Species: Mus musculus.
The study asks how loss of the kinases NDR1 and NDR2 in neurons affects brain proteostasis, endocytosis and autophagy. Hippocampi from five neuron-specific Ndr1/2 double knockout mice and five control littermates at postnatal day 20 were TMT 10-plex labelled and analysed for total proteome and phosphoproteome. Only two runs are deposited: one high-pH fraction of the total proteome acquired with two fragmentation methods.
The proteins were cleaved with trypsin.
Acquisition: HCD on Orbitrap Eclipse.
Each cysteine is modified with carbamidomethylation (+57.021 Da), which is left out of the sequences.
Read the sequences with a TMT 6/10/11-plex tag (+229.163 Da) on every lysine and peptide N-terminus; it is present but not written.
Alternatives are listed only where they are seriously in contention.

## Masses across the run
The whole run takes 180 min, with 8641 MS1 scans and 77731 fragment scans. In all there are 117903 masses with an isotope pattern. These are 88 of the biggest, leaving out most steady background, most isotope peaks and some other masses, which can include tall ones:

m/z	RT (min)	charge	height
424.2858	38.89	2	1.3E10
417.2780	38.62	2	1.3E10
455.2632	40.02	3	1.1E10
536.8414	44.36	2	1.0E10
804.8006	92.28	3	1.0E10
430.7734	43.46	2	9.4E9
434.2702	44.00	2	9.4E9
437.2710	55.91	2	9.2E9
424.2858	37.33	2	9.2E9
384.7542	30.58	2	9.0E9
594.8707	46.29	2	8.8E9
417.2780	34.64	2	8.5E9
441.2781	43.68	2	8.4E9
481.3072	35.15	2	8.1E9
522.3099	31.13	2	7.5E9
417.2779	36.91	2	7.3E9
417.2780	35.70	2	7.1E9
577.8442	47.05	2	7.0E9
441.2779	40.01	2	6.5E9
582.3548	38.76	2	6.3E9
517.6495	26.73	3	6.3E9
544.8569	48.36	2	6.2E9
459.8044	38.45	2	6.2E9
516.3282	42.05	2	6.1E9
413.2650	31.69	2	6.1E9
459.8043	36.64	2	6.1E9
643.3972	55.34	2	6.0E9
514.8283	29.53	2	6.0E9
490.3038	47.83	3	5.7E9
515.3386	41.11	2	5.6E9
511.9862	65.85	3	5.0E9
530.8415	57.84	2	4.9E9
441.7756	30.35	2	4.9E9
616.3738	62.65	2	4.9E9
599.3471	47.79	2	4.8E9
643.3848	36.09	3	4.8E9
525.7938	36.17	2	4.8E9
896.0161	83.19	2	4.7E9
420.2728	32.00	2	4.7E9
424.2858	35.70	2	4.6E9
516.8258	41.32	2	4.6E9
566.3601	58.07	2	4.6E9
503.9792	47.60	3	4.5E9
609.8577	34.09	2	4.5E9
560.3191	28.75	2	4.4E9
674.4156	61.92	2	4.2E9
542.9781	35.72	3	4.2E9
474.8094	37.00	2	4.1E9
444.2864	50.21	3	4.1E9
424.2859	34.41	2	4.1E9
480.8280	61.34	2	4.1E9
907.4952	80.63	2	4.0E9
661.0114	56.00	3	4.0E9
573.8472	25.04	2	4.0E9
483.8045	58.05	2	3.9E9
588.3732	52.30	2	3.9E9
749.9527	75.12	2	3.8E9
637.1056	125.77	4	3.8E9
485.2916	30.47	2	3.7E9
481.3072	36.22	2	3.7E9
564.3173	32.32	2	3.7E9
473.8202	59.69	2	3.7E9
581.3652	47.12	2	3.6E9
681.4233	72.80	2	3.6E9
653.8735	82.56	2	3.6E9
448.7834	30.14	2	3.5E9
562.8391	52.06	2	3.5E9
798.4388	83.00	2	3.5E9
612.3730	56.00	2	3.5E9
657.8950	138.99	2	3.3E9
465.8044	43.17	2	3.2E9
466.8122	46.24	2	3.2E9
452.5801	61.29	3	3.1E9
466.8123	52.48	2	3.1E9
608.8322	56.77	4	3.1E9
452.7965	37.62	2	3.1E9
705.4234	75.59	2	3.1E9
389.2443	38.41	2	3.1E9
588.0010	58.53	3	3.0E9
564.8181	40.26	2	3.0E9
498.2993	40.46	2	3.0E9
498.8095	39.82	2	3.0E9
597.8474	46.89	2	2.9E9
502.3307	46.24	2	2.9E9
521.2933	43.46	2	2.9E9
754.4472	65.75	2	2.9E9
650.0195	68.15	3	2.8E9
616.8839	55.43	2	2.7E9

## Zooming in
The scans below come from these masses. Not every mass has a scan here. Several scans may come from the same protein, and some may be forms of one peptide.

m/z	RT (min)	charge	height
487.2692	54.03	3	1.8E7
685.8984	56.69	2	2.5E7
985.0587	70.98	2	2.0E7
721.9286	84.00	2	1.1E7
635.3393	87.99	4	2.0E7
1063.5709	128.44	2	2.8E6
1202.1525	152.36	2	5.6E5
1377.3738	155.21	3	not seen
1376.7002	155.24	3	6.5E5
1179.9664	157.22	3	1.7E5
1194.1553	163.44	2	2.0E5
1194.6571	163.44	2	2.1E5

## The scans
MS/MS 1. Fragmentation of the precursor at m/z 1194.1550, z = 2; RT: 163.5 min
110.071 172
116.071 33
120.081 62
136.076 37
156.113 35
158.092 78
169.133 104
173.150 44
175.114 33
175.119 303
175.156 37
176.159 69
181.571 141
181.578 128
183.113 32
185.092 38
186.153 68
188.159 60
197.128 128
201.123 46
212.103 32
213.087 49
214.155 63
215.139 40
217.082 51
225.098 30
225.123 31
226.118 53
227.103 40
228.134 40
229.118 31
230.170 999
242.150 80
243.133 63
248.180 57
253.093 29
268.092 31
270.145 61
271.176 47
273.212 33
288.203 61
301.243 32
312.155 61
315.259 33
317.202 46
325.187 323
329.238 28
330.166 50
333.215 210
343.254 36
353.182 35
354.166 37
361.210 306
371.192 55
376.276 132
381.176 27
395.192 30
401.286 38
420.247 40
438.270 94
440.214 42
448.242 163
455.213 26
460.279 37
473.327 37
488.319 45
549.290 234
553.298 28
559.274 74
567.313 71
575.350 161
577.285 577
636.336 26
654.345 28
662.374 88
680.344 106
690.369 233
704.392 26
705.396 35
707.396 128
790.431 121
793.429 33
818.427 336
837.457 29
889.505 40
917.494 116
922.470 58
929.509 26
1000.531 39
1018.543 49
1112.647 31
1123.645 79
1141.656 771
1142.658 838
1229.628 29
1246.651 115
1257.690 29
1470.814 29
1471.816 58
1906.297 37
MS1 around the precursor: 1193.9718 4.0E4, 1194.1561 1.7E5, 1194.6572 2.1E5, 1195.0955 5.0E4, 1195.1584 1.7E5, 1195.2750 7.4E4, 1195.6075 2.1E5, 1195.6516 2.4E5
Annotation: 175.12 (y1), 288.20 (y2), 401.29 (y3), 488.32 (y4), 575.35 (y5), 704.39 (y6), 1141.66 (y10), 1470.81 (y13), 361.21 (b1), 448.24 (b2), 577.29 (b3), 690.37 (b4), 818.43 (b5), 917.49 (b6), 1018.54 (b7), 1246.65 (b9), 158.09 (y1-17), 271.18 (y2-17), 1123.65 (y10-18), 559.27 (b3-18), 1000.53 (b7-18), 1229.63 (b9-17), 333.22 (a1), 420.25 (a2), 549.29 (a3), 662.37 (a4), 790.43 (a5), 889.51 (a6), 169.13 (internal PV-28), 183.11 (internal VT-18), 185.09 (internal DP-28), 197.13 (internal PV), 201.12 (internal VT), 213.09 (internal DP), 214.16 (internal LQ-28), 215.14 (internal TL), 217.08 (internal SE), 225.12 (internal EL-18), 228.13 (internal QV), 229.12 (internal LD), 242.15 (internal LQ), 243.13 (internal EL), 312.16 (internal DPV), 325.19 (internal PVQ), 330.17 (internal SEL), 353.18 (internal ELQ-18), 371.19 (internal ELQ), 438.27 (internal PVQL), 440.21 (internal DPVQ), 567.31 (internal PVQLE), 654.35 (internal PVQLES), 230.17 (tag ion), 1142.66 (y10+i)
Sequence: MSELQVTLDPVQLESSLLR
Assignment confidence: confident, 99%

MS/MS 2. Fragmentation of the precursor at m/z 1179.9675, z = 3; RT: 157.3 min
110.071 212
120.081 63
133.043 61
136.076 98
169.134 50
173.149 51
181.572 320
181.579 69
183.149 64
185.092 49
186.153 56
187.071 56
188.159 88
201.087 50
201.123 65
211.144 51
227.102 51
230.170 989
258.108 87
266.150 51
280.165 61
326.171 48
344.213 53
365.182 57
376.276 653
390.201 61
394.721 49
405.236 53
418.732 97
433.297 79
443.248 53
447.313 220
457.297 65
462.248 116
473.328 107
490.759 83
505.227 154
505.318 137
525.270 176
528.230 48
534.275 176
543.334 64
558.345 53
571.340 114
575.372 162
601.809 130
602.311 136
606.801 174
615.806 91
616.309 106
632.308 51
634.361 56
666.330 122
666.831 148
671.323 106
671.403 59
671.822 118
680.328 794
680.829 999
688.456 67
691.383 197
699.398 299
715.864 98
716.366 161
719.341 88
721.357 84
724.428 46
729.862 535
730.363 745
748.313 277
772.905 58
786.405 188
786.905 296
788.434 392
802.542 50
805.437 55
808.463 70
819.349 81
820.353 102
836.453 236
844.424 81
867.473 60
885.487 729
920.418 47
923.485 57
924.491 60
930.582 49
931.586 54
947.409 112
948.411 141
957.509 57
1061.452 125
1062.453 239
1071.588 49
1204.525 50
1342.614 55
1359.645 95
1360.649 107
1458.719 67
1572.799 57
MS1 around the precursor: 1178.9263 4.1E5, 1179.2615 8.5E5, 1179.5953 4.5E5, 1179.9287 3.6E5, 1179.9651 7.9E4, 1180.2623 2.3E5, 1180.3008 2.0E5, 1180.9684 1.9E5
Annotation: 376.28 (y1), 505.32 (y2), 634.36 (y3), 691.38 (y4), 788.43 (y5), 394.72 (y5^2), 885.49 (y6), 443.25 (y6^2), 1071.59 (y8), 344.21 (b1), 457.30 (b2), 571.34 (b3), 699.40 (b4), 836.45 (b5), 418.73 (b5^2), 923.49 (b6), 462.25 (b6^2), 490.76 (b7^2), 534.28 (b8^2), 615.81 (b9^2), 1359.65 (b10), 680.33 (b10^2), 1458.72 (b11), 729.86 (b11^2), 786.41 (b12^2), 867.47 (y6-18), 525.27 (b8-18^2), 606.80 (b9-18^2), 1342.61 (b10-17), 671.32 (b10-18^2), 1572.80 (b28-18^2), 671.40 (a4), 808.46 (a5), 187.07 (internal EG), 201.09 (internal AE), 201.12 (internal LS), 258.11 (internal AEG), 110.07 (immonium H), 136.08 (immonium Y), 230.17 (tag ion), 616.31 (b9^2+i), 671.82 (b10-18^2+i), 680.83 (b10^2+i), 730.36 (b11^2+i), 786.91 (b12^2+i), 924.49 (b6+i), 1360.65 (b10+i)
Sequence: NLNQHSGSYEVIVAEGEALLLSVPPGEEK
Assignment confidence: confident, 99%
Probably mixed in: CDQDAQNPLSAGLQGACLM[+15.9949]ETVELLQAK, charge 3, m/z 1178.93; its peaks: 447.31 (y2), 505.23 (b2), 575.37 (y3), 688.46 (y4), 748.31 (b4), 819.35 (b5), 930.58 (y6), 947.41 (b6), 1061.45 (b7)

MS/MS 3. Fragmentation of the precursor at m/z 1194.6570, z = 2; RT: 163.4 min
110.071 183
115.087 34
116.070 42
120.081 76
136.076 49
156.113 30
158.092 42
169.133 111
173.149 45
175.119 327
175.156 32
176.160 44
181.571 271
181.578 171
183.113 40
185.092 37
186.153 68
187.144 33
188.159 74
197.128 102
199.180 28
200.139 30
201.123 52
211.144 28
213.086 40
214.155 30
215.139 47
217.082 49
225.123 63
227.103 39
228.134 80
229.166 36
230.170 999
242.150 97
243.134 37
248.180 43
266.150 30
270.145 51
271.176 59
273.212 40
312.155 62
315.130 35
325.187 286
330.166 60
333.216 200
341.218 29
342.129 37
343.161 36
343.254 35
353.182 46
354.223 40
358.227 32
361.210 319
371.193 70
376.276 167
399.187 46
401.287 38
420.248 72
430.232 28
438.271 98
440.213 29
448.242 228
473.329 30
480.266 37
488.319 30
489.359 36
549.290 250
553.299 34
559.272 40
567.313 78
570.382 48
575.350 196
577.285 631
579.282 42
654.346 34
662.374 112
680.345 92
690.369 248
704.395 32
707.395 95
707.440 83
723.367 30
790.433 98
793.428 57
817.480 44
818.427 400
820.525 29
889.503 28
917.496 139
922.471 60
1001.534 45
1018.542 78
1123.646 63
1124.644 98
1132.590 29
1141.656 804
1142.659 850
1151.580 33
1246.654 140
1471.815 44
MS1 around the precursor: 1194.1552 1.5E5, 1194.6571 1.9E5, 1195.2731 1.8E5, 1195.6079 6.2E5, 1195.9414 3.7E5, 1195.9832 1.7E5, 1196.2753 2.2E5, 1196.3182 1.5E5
Annotation: 175.12 (y1), 401.29 (y3), 488.32 (y4), 575.35 (y5), 704.40 (y6), 817.48 (y7), 1141.66 (y10), 361.21 (b1), 448.24 (b2), 577.29 (b3), 690.37 (b4), 818.43 (b5), 917.50 (b6), 1018.54 (b7), 1246.65 (b9), 158.09 (y1-17), 271.18 (y2-17), 1123.65 (y10-18), 430.23 (b2-18), 559.27 (b3-18), 333.22 (a1), 420.25 (a2), 549.29 (a3), 662.37 (a4), 790.43 (a5), 889.50 (a6), 169.13 (internal PV-28), 183.11 (internal VT-18), 185.09 (internal DP-28), 187.14 (internal TL-28), 197.13 (internal PV), 200.14 (internal QV-28), 201.12 (internal VT), 213.09 (internal DP), 214.16 (internal LQ-28), 215.14 (internal TL), 217.08 (internal SE), 225.12 (internal EL-18), 228.13 (internal QV), 242.15 (internal LQ), 243.13 (internal EL), 312.16 (internal DPV), 325.19 (internal PVQ), 330.17 (internal SEL), 341.22 (internal LQV), 353.18 (internal ELQ-18), 371.19 (internal ELQ), 438.27 (internal PVQL), 440.21 (internal DPVQ), 567.31 (internal PVQLE), 654.35 (internal PVQLES), 230.17 (tag ion), 1124.64 (y10-18+i), 1142.66 (y10+i)
Sequence: MSELQVTLDPVQLESSLLR picked at isotope +1
Assignment confidence: confident, 99%

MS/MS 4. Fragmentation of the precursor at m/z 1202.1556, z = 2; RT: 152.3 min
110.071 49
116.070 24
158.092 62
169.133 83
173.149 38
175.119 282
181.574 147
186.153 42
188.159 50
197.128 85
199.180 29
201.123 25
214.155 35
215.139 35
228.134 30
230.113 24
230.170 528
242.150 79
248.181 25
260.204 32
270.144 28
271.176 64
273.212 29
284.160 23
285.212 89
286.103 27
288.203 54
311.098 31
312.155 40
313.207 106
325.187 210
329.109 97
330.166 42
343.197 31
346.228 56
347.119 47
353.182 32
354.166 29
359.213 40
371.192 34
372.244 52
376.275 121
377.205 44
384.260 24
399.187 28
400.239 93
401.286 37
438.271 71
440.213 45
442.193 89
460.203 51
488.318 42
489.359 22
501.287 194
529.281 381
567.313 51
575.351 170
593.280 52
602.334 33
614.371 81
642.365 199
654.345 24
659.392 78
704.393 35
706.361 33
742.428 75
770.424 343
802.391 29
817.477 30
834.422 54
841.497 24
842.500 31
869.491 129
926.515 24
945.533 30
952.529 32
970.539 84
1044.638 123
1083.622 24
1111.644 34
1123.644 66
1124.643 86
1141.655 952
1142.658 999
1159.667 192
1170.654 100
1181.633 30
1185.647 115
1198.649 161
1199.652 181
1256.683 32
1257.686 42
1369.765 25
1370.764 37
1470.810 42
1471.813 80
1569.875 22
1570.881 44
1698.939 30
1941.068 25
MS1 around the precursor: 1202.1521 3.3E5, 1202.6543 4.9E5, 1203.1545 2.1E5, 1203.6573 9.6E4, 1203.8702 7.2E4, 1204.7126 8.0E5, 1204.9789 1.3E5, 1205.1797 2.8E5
Against scan 1, this peptide measures about 16.00 Da heavier. The peaks in common include scan 1's y1, y2, y3, y4, y5, y6, y10 and y13. Shifted by that mass: that scan's b1 to 377.21, b3 to 593.28, b4 to 706.36, b5 to 834.42.
Annotation: 175.12 (y1), 288.20 (y2), 401.29 (y3), 488.32 (y4), 575.35 (y5), 704.39 (y6), 817.48 (y7), 945.53 (y8), 1141.66 (y10), 1256.68 (y11), 1369.77 (y12), 1470.81 (y13), 1569.88 (y14), 970.54 (y17^2), 377.21 (b1), 593.28 (b3), 706.36 (b4), 834.42 (b5), 158.09 (y1-17), 271.18 (y2-17), 384.26 (y3-17), 1123.64 (y10-18), 400.24 (b2-64), 529.28 (b3-64), 642.37 (b4-64), 770.42 (b5-64), 869.49 (b6-64), 1083.62 (b8-64), 1198.65 (b9-64), 312.16 (internal DPV), 325.19 (internal PVQ), 330.17 (internal SEL), 353.18 (internal ELQ-18), 371.19 (internal ELQ), 438.27 (internal PVQL), 440.21 (internal DPVQ), 567.31 (internal PVQLE), 654.35 (internal PVQLES), 230.17 (tag ion), 1124.64 (y10-18+i), 1142.66 (y10+i), 1199.65 (b9-64+i), 1257.69 (y11+i), 1370.76 (y12+i)
Sequence: M[+15.9949]SELQVTLDPVQLESSLLR
Assignment confidence: confident, 99%

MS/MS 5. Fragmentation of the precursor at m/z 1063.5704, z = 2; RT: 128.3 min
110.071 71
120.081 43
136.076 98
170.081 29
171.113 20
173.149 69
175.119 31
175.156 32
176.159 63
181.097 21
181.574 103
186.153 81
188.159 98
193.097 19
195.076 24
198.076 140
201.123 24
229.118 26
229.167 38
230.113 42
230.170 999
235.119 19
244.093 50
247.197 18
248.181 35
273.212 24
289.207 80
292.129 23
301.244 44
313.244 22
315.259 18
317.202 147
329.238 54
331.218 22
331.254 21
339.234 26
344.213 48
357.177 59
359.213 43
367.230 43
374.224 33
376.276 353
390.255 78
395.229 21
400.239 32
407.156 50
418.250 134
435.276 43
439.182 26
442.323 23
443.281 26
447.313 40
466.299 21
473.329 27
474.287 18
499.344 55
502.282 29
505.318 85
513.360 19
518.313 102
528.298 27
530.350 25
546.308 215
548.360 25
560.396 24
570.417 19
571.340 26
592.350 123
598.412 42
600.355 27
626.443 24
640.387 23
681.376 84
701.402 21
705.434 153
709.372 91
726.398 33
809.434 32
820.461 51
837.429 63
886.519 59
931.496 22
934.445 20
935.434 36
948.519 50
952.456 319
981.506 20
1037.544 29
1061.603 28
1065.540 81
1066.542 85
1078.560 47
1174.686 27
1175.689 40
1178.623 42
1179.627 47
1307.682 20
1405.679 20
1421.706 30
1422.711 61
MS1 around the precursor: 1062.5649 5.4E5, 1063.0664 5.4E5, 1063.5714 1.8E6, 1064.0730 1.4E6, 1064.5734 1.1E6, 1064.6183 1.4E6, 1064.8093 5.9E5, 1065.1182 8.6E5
Annotation: 376.28 (y1), 505.32 (y2), 592.35 (y3), 705.43 (y4), 820.46 (y5), 948.52 (y6), 1061.60 (y7), 1174.69 (y8), 317.20 (b1), 418.25 (b2), 546.31 (b3), 709.37 (b4), 837.43 (b5), 952.46 (b6), 1065.54 (b7), 1178.62 (b8), 1421.71 (b10), 931.50 (y6-17), 400.24 (b2-18), 528.30 (b3-18), 934.45 (b6-18), 935.43 (b6-17), 289.21 (a1), 390.26 (a2), 518.31 (a3), 681.38 (a4), 809.43 (a5), 1037.54 (a7), 357.18 (internal QDL), 407.16 (internal YQD), 136.08 (immonium Y), 230.17 (tag ion), 1066.54 (b7+i), 1179.63 (b8+i)
Sequence: STQYQDLLQDLSEK
Assignment confidence: confident, 99%

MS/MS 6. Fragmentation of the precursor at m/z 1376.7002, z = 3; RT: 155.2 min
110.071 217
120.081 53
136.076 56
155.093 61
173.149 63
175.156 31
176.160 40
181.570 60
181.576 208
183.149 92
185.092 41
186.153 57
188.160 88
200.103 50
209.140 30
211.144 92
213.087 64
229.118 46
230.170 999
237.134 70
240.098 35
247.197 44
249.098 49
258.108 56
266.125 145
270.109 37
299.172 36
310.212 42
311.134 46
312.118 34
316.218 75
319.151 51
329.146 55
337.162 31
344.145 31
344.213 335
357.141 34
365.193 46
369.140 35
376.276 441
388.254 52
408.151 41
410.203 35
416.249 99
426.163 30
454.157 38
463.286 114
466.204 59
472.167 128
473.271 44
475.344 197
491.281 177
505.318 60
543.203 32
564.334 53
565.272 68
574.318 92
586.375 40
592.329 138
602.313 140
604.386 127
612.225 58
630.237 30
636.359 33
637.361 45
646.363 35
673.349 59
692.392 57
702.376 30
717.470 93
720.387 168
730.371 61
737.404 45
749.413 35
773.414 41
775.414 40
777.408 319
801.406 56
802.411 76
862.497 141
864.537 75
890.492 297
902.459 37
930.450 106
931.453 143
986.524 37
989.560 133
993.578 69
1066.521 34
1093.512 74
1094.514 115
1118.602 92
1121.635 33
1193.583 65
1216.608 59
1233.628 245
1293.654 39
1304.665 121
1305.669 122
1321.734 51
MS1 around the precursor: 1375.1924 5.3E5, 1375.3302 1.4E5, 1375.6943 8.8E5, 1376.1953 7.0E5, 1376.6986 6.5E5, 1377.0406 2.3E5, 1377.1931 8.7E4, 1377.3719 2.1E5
Annotation: 376.28 (y1), 475.34 (y2), 604.39 (y3), 717.47 (y4), 864.54 (y5), 993.58 (y6), 1121.64 (y7), 775.41 (y11^2), 344.21 (b1), 491.28 (b2), 592.33 (b3), 720.39 (b4), 777.41 (b5), 890.49 (b6), 989.56 (b7), 1118.60 (b8), 1233.63 (b9), 1304.67 (b10), 586.38 (y3-18), 473.27 (b2-18), 574.32 (b3-18), 702.38 (b4-18), 1216.61 (b9-17), 316.22 (a1), 463.29 (a2), 564.33 (a3), 692.39 (a4), 749.41 (a5), 862.50 (a6), 183.15 (internal PL-28), 185.09 (internal SP), 200.10 (internal QA), 209.14 (internal VH-28), 211.14 (internal PL), 213.09 (internal PD), 229.12 (internal VE), 237.13 (internal VH), 258.11 (internal Q[+0.9840]Q), 266.13 (internal HQ), 270.11 (internal PDG), 299.17 (internal QGL), 310.21 (internal PLV), 311.13 (internal QAE-18), 329.15 (internal QAE), 337.16 (internal HQA), 344.15 (internal VED), 357.14 (internal PDGS), 365.19 (internal VHQ), 466.20 (internal HQAE), 472.17 (internal PDGSD), 543.20 (internal PDGSDA), 646.36 (internal PLVHQA), 110.07 (immonium H), 120.08 (immonium F), 230.17 (tag ion), 1305.67 (b10+i)
Sequence: NFTQGLVEDAPDGSDASPLVHQAEVAQ[+0.9840]QEFLEVK
Assignment confidence: tentative, 45%
Other possibilities: NFTQGLVEDAPDGSDASPLVHQAEVAQQEFLEVK picked at isotope +1, doubtful, 35%; NFTQGLVEDAPDGSDASPLVHQAEVAQQ[+0.9840]EFLEVK, doubtful, 5%; NFTQGLVEDAPDGSDASPLVHQ[+0.9840]AEVAQQEFLEVK, doubtful, 5%

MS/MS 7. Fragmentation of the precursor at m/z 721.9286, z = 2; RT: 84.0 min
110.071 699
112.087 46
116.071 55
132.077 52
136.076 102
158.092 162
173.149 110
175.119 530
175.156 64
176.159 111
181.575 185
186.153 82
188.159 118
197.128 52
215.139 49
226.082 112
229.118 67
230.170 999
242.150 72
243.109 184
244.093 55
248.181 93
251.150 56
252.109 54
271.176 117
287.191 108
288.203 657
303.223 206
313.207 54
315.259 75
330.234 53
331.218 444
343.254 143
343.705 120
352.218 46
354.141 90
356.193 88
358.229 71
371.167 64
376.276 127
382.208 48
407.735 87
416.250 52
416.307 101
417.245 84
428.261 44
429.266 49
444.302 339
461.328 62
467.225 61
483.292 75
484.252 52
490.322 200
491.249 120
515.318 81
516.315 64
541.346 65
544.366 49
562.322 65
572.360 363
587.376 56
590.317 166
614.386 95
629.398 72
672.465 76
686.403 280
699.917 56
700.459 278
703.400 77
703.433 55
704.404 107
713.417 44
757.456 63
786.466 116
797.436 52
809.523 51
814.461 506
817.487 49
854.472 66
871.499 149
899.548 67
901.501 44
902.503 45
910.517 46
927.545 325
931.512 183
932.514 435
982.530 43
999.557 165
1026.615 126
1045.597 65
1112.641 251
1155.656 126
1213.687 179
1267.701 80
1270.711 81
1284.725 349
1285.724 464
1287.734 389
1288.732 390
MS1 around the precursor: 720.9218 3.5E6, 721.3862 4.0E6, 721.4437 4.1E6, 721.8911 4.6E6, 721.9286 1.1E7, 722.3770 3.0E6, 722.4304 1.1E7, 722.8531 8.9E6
Annotation: 175.12 (y1), 288.20 (y2), 417.25 (y3), 516.32 (y4), 629.40 (y5), 757.46 (y6), 871.50 (y7), 999.56 (y8), 1112.64 (y9), 331.22 (b1), 444.30 (b2), 572.36 (b3), 686.40 (b4), 814.46 (b5), 927.55 (b6), 1026.62 (b7), 1155.66 (b8), 158.09 (y1-17), 271.18 (y2-17), 854.47 (y7-17), 982.53 (y8-17), 797.44 (b5-17), 910.52 (b6-17), 303.22 (a1), 416.31 (a2), 544.37 (a3), 786.47 (a5), 899.55 (a6), 713.42 (precursor-17^2), 356.19 (internal LQN), 371.17 (internal QNQ), 484.25 (internal LQNQ), 112.09 (immonium R-17), 230.17 (tag ion)
Sequence: TLQNQLVELR
Assignment confidence: confident, 99%

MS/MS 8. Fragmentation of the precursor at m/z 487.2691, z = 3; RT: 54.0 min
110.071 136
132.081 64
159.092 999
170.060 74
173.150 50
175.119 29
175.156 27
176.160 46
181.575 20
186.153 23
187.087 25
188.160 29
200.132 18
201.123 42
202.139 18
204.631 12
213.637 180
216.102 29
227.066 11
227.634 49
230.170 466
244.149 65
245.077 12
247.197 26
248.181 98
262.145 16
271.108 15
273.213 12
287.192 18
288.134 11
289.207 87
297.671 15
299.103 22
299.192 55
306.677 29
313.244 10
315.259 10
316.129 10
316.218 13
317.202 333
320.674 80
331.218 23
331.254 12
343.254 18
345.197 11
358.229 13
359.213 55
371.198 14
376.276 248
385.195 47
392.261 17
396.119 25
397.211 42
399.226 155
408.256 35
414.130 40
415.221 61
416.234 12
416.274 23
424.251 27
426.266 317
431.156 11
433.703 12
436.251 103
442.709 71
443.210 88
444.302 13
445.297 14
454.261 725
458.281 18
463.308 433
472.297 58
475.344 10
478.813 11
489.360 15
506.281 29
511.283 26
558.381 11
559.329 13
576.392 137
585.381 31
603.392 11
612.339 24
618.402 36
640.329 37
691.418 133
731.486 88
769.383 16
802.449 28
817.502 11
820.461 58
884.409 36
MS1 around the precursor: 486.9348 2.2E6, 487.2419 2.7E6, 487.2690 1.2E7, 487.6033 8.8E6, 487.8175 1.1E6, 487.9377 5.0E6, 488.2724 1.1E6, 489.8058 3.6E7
Annotation: 376.28 (y1), 463.31 (y2), 576.39 (y3), 691.42 (y4), 820.46 (y5), 317.20 (b1), 454.26 (b2), 227.63 (b2^2), 320.67 (b3^2), 769.38 (b4), 385.20 (b4^2), 884.41 (b5), 442.71 (b5^2), 445.30 (y2-18), 558.38 (y3-18), 802.45 (y5-18), 436.25 (b2-18), 433.70 (b5-18^2), 289.21 (a1), 426.27 (a2), 612.34 (a3), 201.12 (internal LS), 227.07 (internal ED-18), 245.08 (internal ED), 288.13 (internal WE-28), 316.13 (internal WE), 431.16 (internal WED), 110.07 (immonium H), 159.09 (immonium W), 230.17 (tag ion)
Sequence: SHWEDLSK
Assignment confidence: confident, 99%

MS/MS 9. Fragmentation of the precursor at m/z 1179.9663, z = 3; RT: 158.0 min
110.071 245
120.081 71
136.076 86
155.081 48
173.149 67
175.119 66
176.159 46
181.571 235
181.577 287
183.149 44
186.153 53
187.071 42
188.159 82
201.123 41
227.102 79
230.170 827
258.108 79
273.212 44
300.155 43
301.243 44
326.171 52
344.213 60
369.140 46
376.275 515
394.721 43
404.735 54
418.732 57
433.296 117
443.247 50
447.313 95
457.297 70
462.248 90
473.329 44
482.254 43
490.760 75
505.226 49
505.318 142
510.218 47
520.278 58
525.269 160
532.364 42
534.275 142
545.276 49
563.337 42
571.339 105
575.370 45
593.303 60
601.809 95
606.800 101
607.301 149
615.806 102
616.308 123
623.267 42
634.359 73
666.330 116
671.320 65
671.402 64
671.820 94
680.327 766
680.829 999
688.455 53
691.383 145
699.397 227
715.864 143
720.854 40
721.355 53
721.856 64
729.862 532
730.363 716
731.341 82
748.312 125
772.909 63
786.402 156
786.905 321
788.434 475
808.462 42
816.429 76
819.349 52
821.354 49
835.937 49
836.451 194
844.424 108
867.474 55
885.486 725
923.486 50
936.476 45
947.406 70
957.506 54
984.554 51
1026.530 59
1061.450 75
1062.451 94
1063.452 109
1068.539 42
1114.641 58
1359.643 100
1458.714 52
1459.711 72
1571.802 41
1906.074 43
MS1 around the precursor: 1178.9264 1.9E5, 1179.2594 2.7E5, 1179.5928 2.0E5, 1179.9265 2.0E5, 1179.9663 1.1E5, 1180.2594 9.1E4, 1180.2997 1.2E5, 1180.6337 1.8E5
Same precursor as scan 2. Shared peaks include that scan's y1, y2, y3, y4, y5, y5^2, y6 and y6^2.
Annotation: 376.28 (y1), 505.32 (y2), 634.36 (y3), 691.38 (y4), 788.43 (y5), 394.72 (y5^2), 885.49 (y6), 443.25 (y6^2), 984.55 (y7), 344.21 (b1), 457.30 (b2), 571.34 (b3), 699.40 (b4), 836.45 (b5), 418.73 (b5^2), 923.49 (b6), 462.25 (b6^2), 490.76 (b7^2), 534.28 (b8^2), 615.81 (b9^2), 1359.64 (b10), 680.33 (b10^2), 1458.71 (b11), 729.86 (b11^2), 1571.80 (b12), 786.40 (b12^2), 835.94 (b13^2), 867.47 (y6-18), 525.27 (b8-18^2), 606.80 (b9-18^2), 671.32 (b10-18^2), 671.82 (b10-17^2), 720.85 (b11-18^2), 671.40 (a4), 808.46 (a5), 155.08 (internal PG), 187.07 (internal EG), 201.12 (internal LS), 258.11 (internal AEG), 300.16 (internal VAE), 510.22 (internal PPGEE), 110.07 (immonium H), 136.08 (immonium Y), 230.17 (tag ion), 607.30 (b9-18^2+i), 616.31 (b9^2+i), 680.83 (b10^2+i), 721.36 (b11-18^2+i), 721.86 (b11-18^2+2i), 730.36 (b11^2+i), 1459.71 (b11+i)
Sequence: NLNQHSGSYEVIVAEGEALLLSVPPGEEK
Assignment confidence: confident, 99%
Probably mixed in: CDQDAQNPLSAGLQGACLM[+15.9949]ETVELLQAK, charge 3, m/z 1178.93; its peaks: 447.31 (y2), 505.23 (b2), 575.37 (y3), 688.46 (y4), 748.31 (b4), 819.35 (b5), 947.41 (b6), 1061.45 (b7)

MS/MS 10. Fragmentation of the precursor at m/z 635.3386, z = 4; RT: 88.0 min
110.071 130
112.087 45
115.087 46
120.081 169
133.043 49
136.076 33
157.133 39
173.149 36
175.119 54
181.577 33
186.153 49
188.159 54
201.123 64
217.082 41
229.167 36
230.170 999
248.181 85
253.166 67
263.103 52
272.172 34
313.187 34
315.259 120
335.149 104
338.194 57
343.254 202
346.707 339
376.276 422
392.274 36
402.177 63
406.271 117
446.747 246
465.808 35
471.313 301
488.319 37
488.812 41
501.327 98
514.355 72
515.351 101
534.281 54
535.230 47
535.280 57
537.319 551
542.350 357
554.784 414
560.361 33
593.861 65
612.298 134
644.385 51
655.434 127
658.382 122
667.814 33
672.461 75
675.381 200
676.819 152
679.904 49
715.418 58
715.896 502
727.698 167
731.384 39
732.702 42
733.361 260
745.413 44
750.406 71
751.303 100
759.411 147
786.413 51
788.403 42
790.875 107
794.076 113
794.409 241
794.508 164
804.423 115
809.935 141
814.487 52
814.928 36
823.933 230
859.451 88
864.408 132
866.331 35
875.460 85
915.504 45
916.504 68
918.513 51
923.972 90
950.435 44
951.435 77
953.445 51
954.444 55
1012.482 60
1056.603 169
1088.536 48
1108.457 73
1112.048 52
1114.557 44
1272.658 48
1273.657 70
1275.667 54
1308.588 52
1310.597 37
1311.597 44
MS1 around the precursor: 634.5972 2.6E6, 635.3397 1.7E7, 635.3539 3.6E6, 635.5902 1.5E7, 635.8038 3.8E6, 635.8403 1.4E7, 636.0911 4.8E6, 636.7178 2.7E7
Annotation: 376.28 (y1), 346.71 (y3^2), 446.75 (y5^2), 554.78 (y7^2), 612.30 (y8^2), 676.82 (y9^2), 733.36 (y10^2), 790.88 (y11^2), 864.41 (y12^2), 732.70 (y16^3), 343.25 (b1), 471.31 (b2), 542.35 (b3), 655.43 (b4), 406.27 (b5^2), 537.32 (b7^2), 593.86 (b8^2), 658.38 (b9^2), 715.90 (b10^2), 759.41 (b11^2), 823.93 (b12^2), 859.45 (b13^2), 923.97 (b14^2), 515.35 (y2-17), 675.38 (y3-17), 338.19 (y3-17^2), 804.42 (y4-17), 875.46 (y5-17), 667.81 (y9-18^2), 794.51 (b5-17), 1056.60 (b7-17), 750.41 (b11-18^2), 814.93 (b12-18^2), 315.26 (a1), 514.36 (a3), 217.08 (internal SE), 263.10 (internal FD), 313.19 (internal QAL), 112.09 (immonium R-17), 120.08 (immonium F), 133.04 (immonium C(cam)), 230.17 (tag ion)
Sequence: IQALRFDIEDSEAECRK
Assignment confidence: confident, 99%

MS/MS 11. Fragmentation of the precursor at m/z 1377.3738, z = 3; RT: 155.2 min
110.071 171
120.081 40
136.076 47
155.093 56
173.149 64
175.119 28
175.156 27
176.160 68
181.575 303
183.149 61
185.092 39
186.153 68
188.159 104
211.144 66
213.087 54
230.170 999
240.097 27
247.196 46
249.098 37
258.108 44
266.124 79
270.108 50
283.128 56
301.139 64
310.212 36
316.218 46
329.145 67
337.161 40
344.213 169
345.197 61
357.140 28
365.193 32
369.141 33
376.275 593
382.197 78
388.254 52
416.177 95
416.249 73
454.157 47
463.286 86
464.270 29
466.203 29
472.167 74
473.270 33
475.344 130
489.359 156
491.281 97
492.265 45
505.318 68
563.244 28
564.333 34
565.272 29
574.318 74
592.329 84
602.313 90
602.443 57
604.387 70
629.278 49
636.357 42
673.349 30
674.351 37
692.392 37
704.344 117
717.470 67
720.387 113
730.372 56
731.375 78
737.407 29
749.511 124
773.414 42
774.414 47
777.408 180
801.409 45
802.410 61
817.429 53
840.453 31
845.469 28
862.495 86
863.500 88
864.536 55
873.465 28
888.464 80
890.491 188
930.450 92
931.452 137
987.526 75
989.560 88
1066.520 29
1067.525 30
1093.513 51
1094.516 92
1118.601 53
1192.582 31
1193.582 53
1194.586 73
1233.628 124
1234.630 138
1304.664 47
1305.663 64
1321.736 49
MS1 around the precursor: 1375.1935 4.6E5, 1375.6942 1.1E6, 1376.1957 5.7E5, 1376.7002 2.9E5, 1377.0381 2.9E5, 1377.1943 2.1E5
Annotation: 376.28 (y1), 475.34 (y2), 604.39 (y3), 717.47 (y4), 864.54 (y5), 344.21 (b1), 491.28 (b2), 592.33 (b3), 720.39 (b4), 777.41 (b5), 890.49 (b6), 989.56 (b7), 1118.60 (b8), 1233.63 (b9), 1304.66 (b10), 473.27 (b2-18), 574.32 (b3-18), 873.47 (b6-17), 316.22 (a1), 463.29 (a2), 564.33 (a3), 692.39 (a4), 862.50 (a6), 270.11 (internal PDG), 310.21 (internal PLV), 329.15 (internal QAE), 337.16 (internal HQA), 357.14 (internal PDGS), 365.19 (internal VHQ), 466.20 (internal HQAE), 472.17 (internal PDGSD), 110.07 (immonium H), 120.08 (immonium F), 230.17 (tag ion), 863.50 (a6+i), 1234.63 (b9+i), 1305.66 (b10+i)
Sequence: NFTQGLVEDAPDGSDASPLVHQAEVAQQEFLEVK picked at isotope +3
Assignment confidence: fairly confident, 90%

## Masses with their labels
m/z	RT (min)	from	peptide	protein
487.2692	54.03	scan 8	SHWEDLSK	Macf1
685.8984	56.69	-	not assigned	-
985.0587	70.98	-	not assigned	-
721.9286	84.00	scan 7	TLQNQLVELR	Macf1
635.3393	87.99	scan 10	IQALRFDIEDSEAECRK	Macf1
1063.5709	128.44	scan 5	STQYQDLLQDLSEK	Macf1
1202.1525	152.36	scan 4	M[+15.9949]SELQVTLDPVQLESSLLR	Macf1
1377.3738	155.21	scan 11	NFTQGLVEDAPDGSDASPLVHQAEVAQQEFLEVK picked at isotope +3	Macf1
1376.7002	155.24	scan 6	NFTQGLVEDAPDGSDASPLVHQAEVAQ[+0.9840]QEFLEVK (modification uncertain)	Macf1
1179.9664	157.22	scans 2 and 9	NLNQHSGSYEVIVAEGEALLLSVPPGEEK	Macf1
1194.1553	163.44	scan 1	MSELQVTLDPVQLESSLLR	Macf1
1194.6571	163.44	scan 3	MSELQVTLDPVQLESSLLR picked at isotope +1	Macf1

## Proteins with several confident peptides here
- Scans 1, 2, 3, 4, 5, 6, 7, 8, 9, 10 and 11: 7 peptides of Microtubule-actin cross-linking factor 1, isoforms 1/2/3/4 (Macf1, Q9QXZ0). These scans cover residues 4649-4662, 4806-4834, 4836-4853, 4890-4908, 5035-5068 and 5133-5149 of its 7354 residues.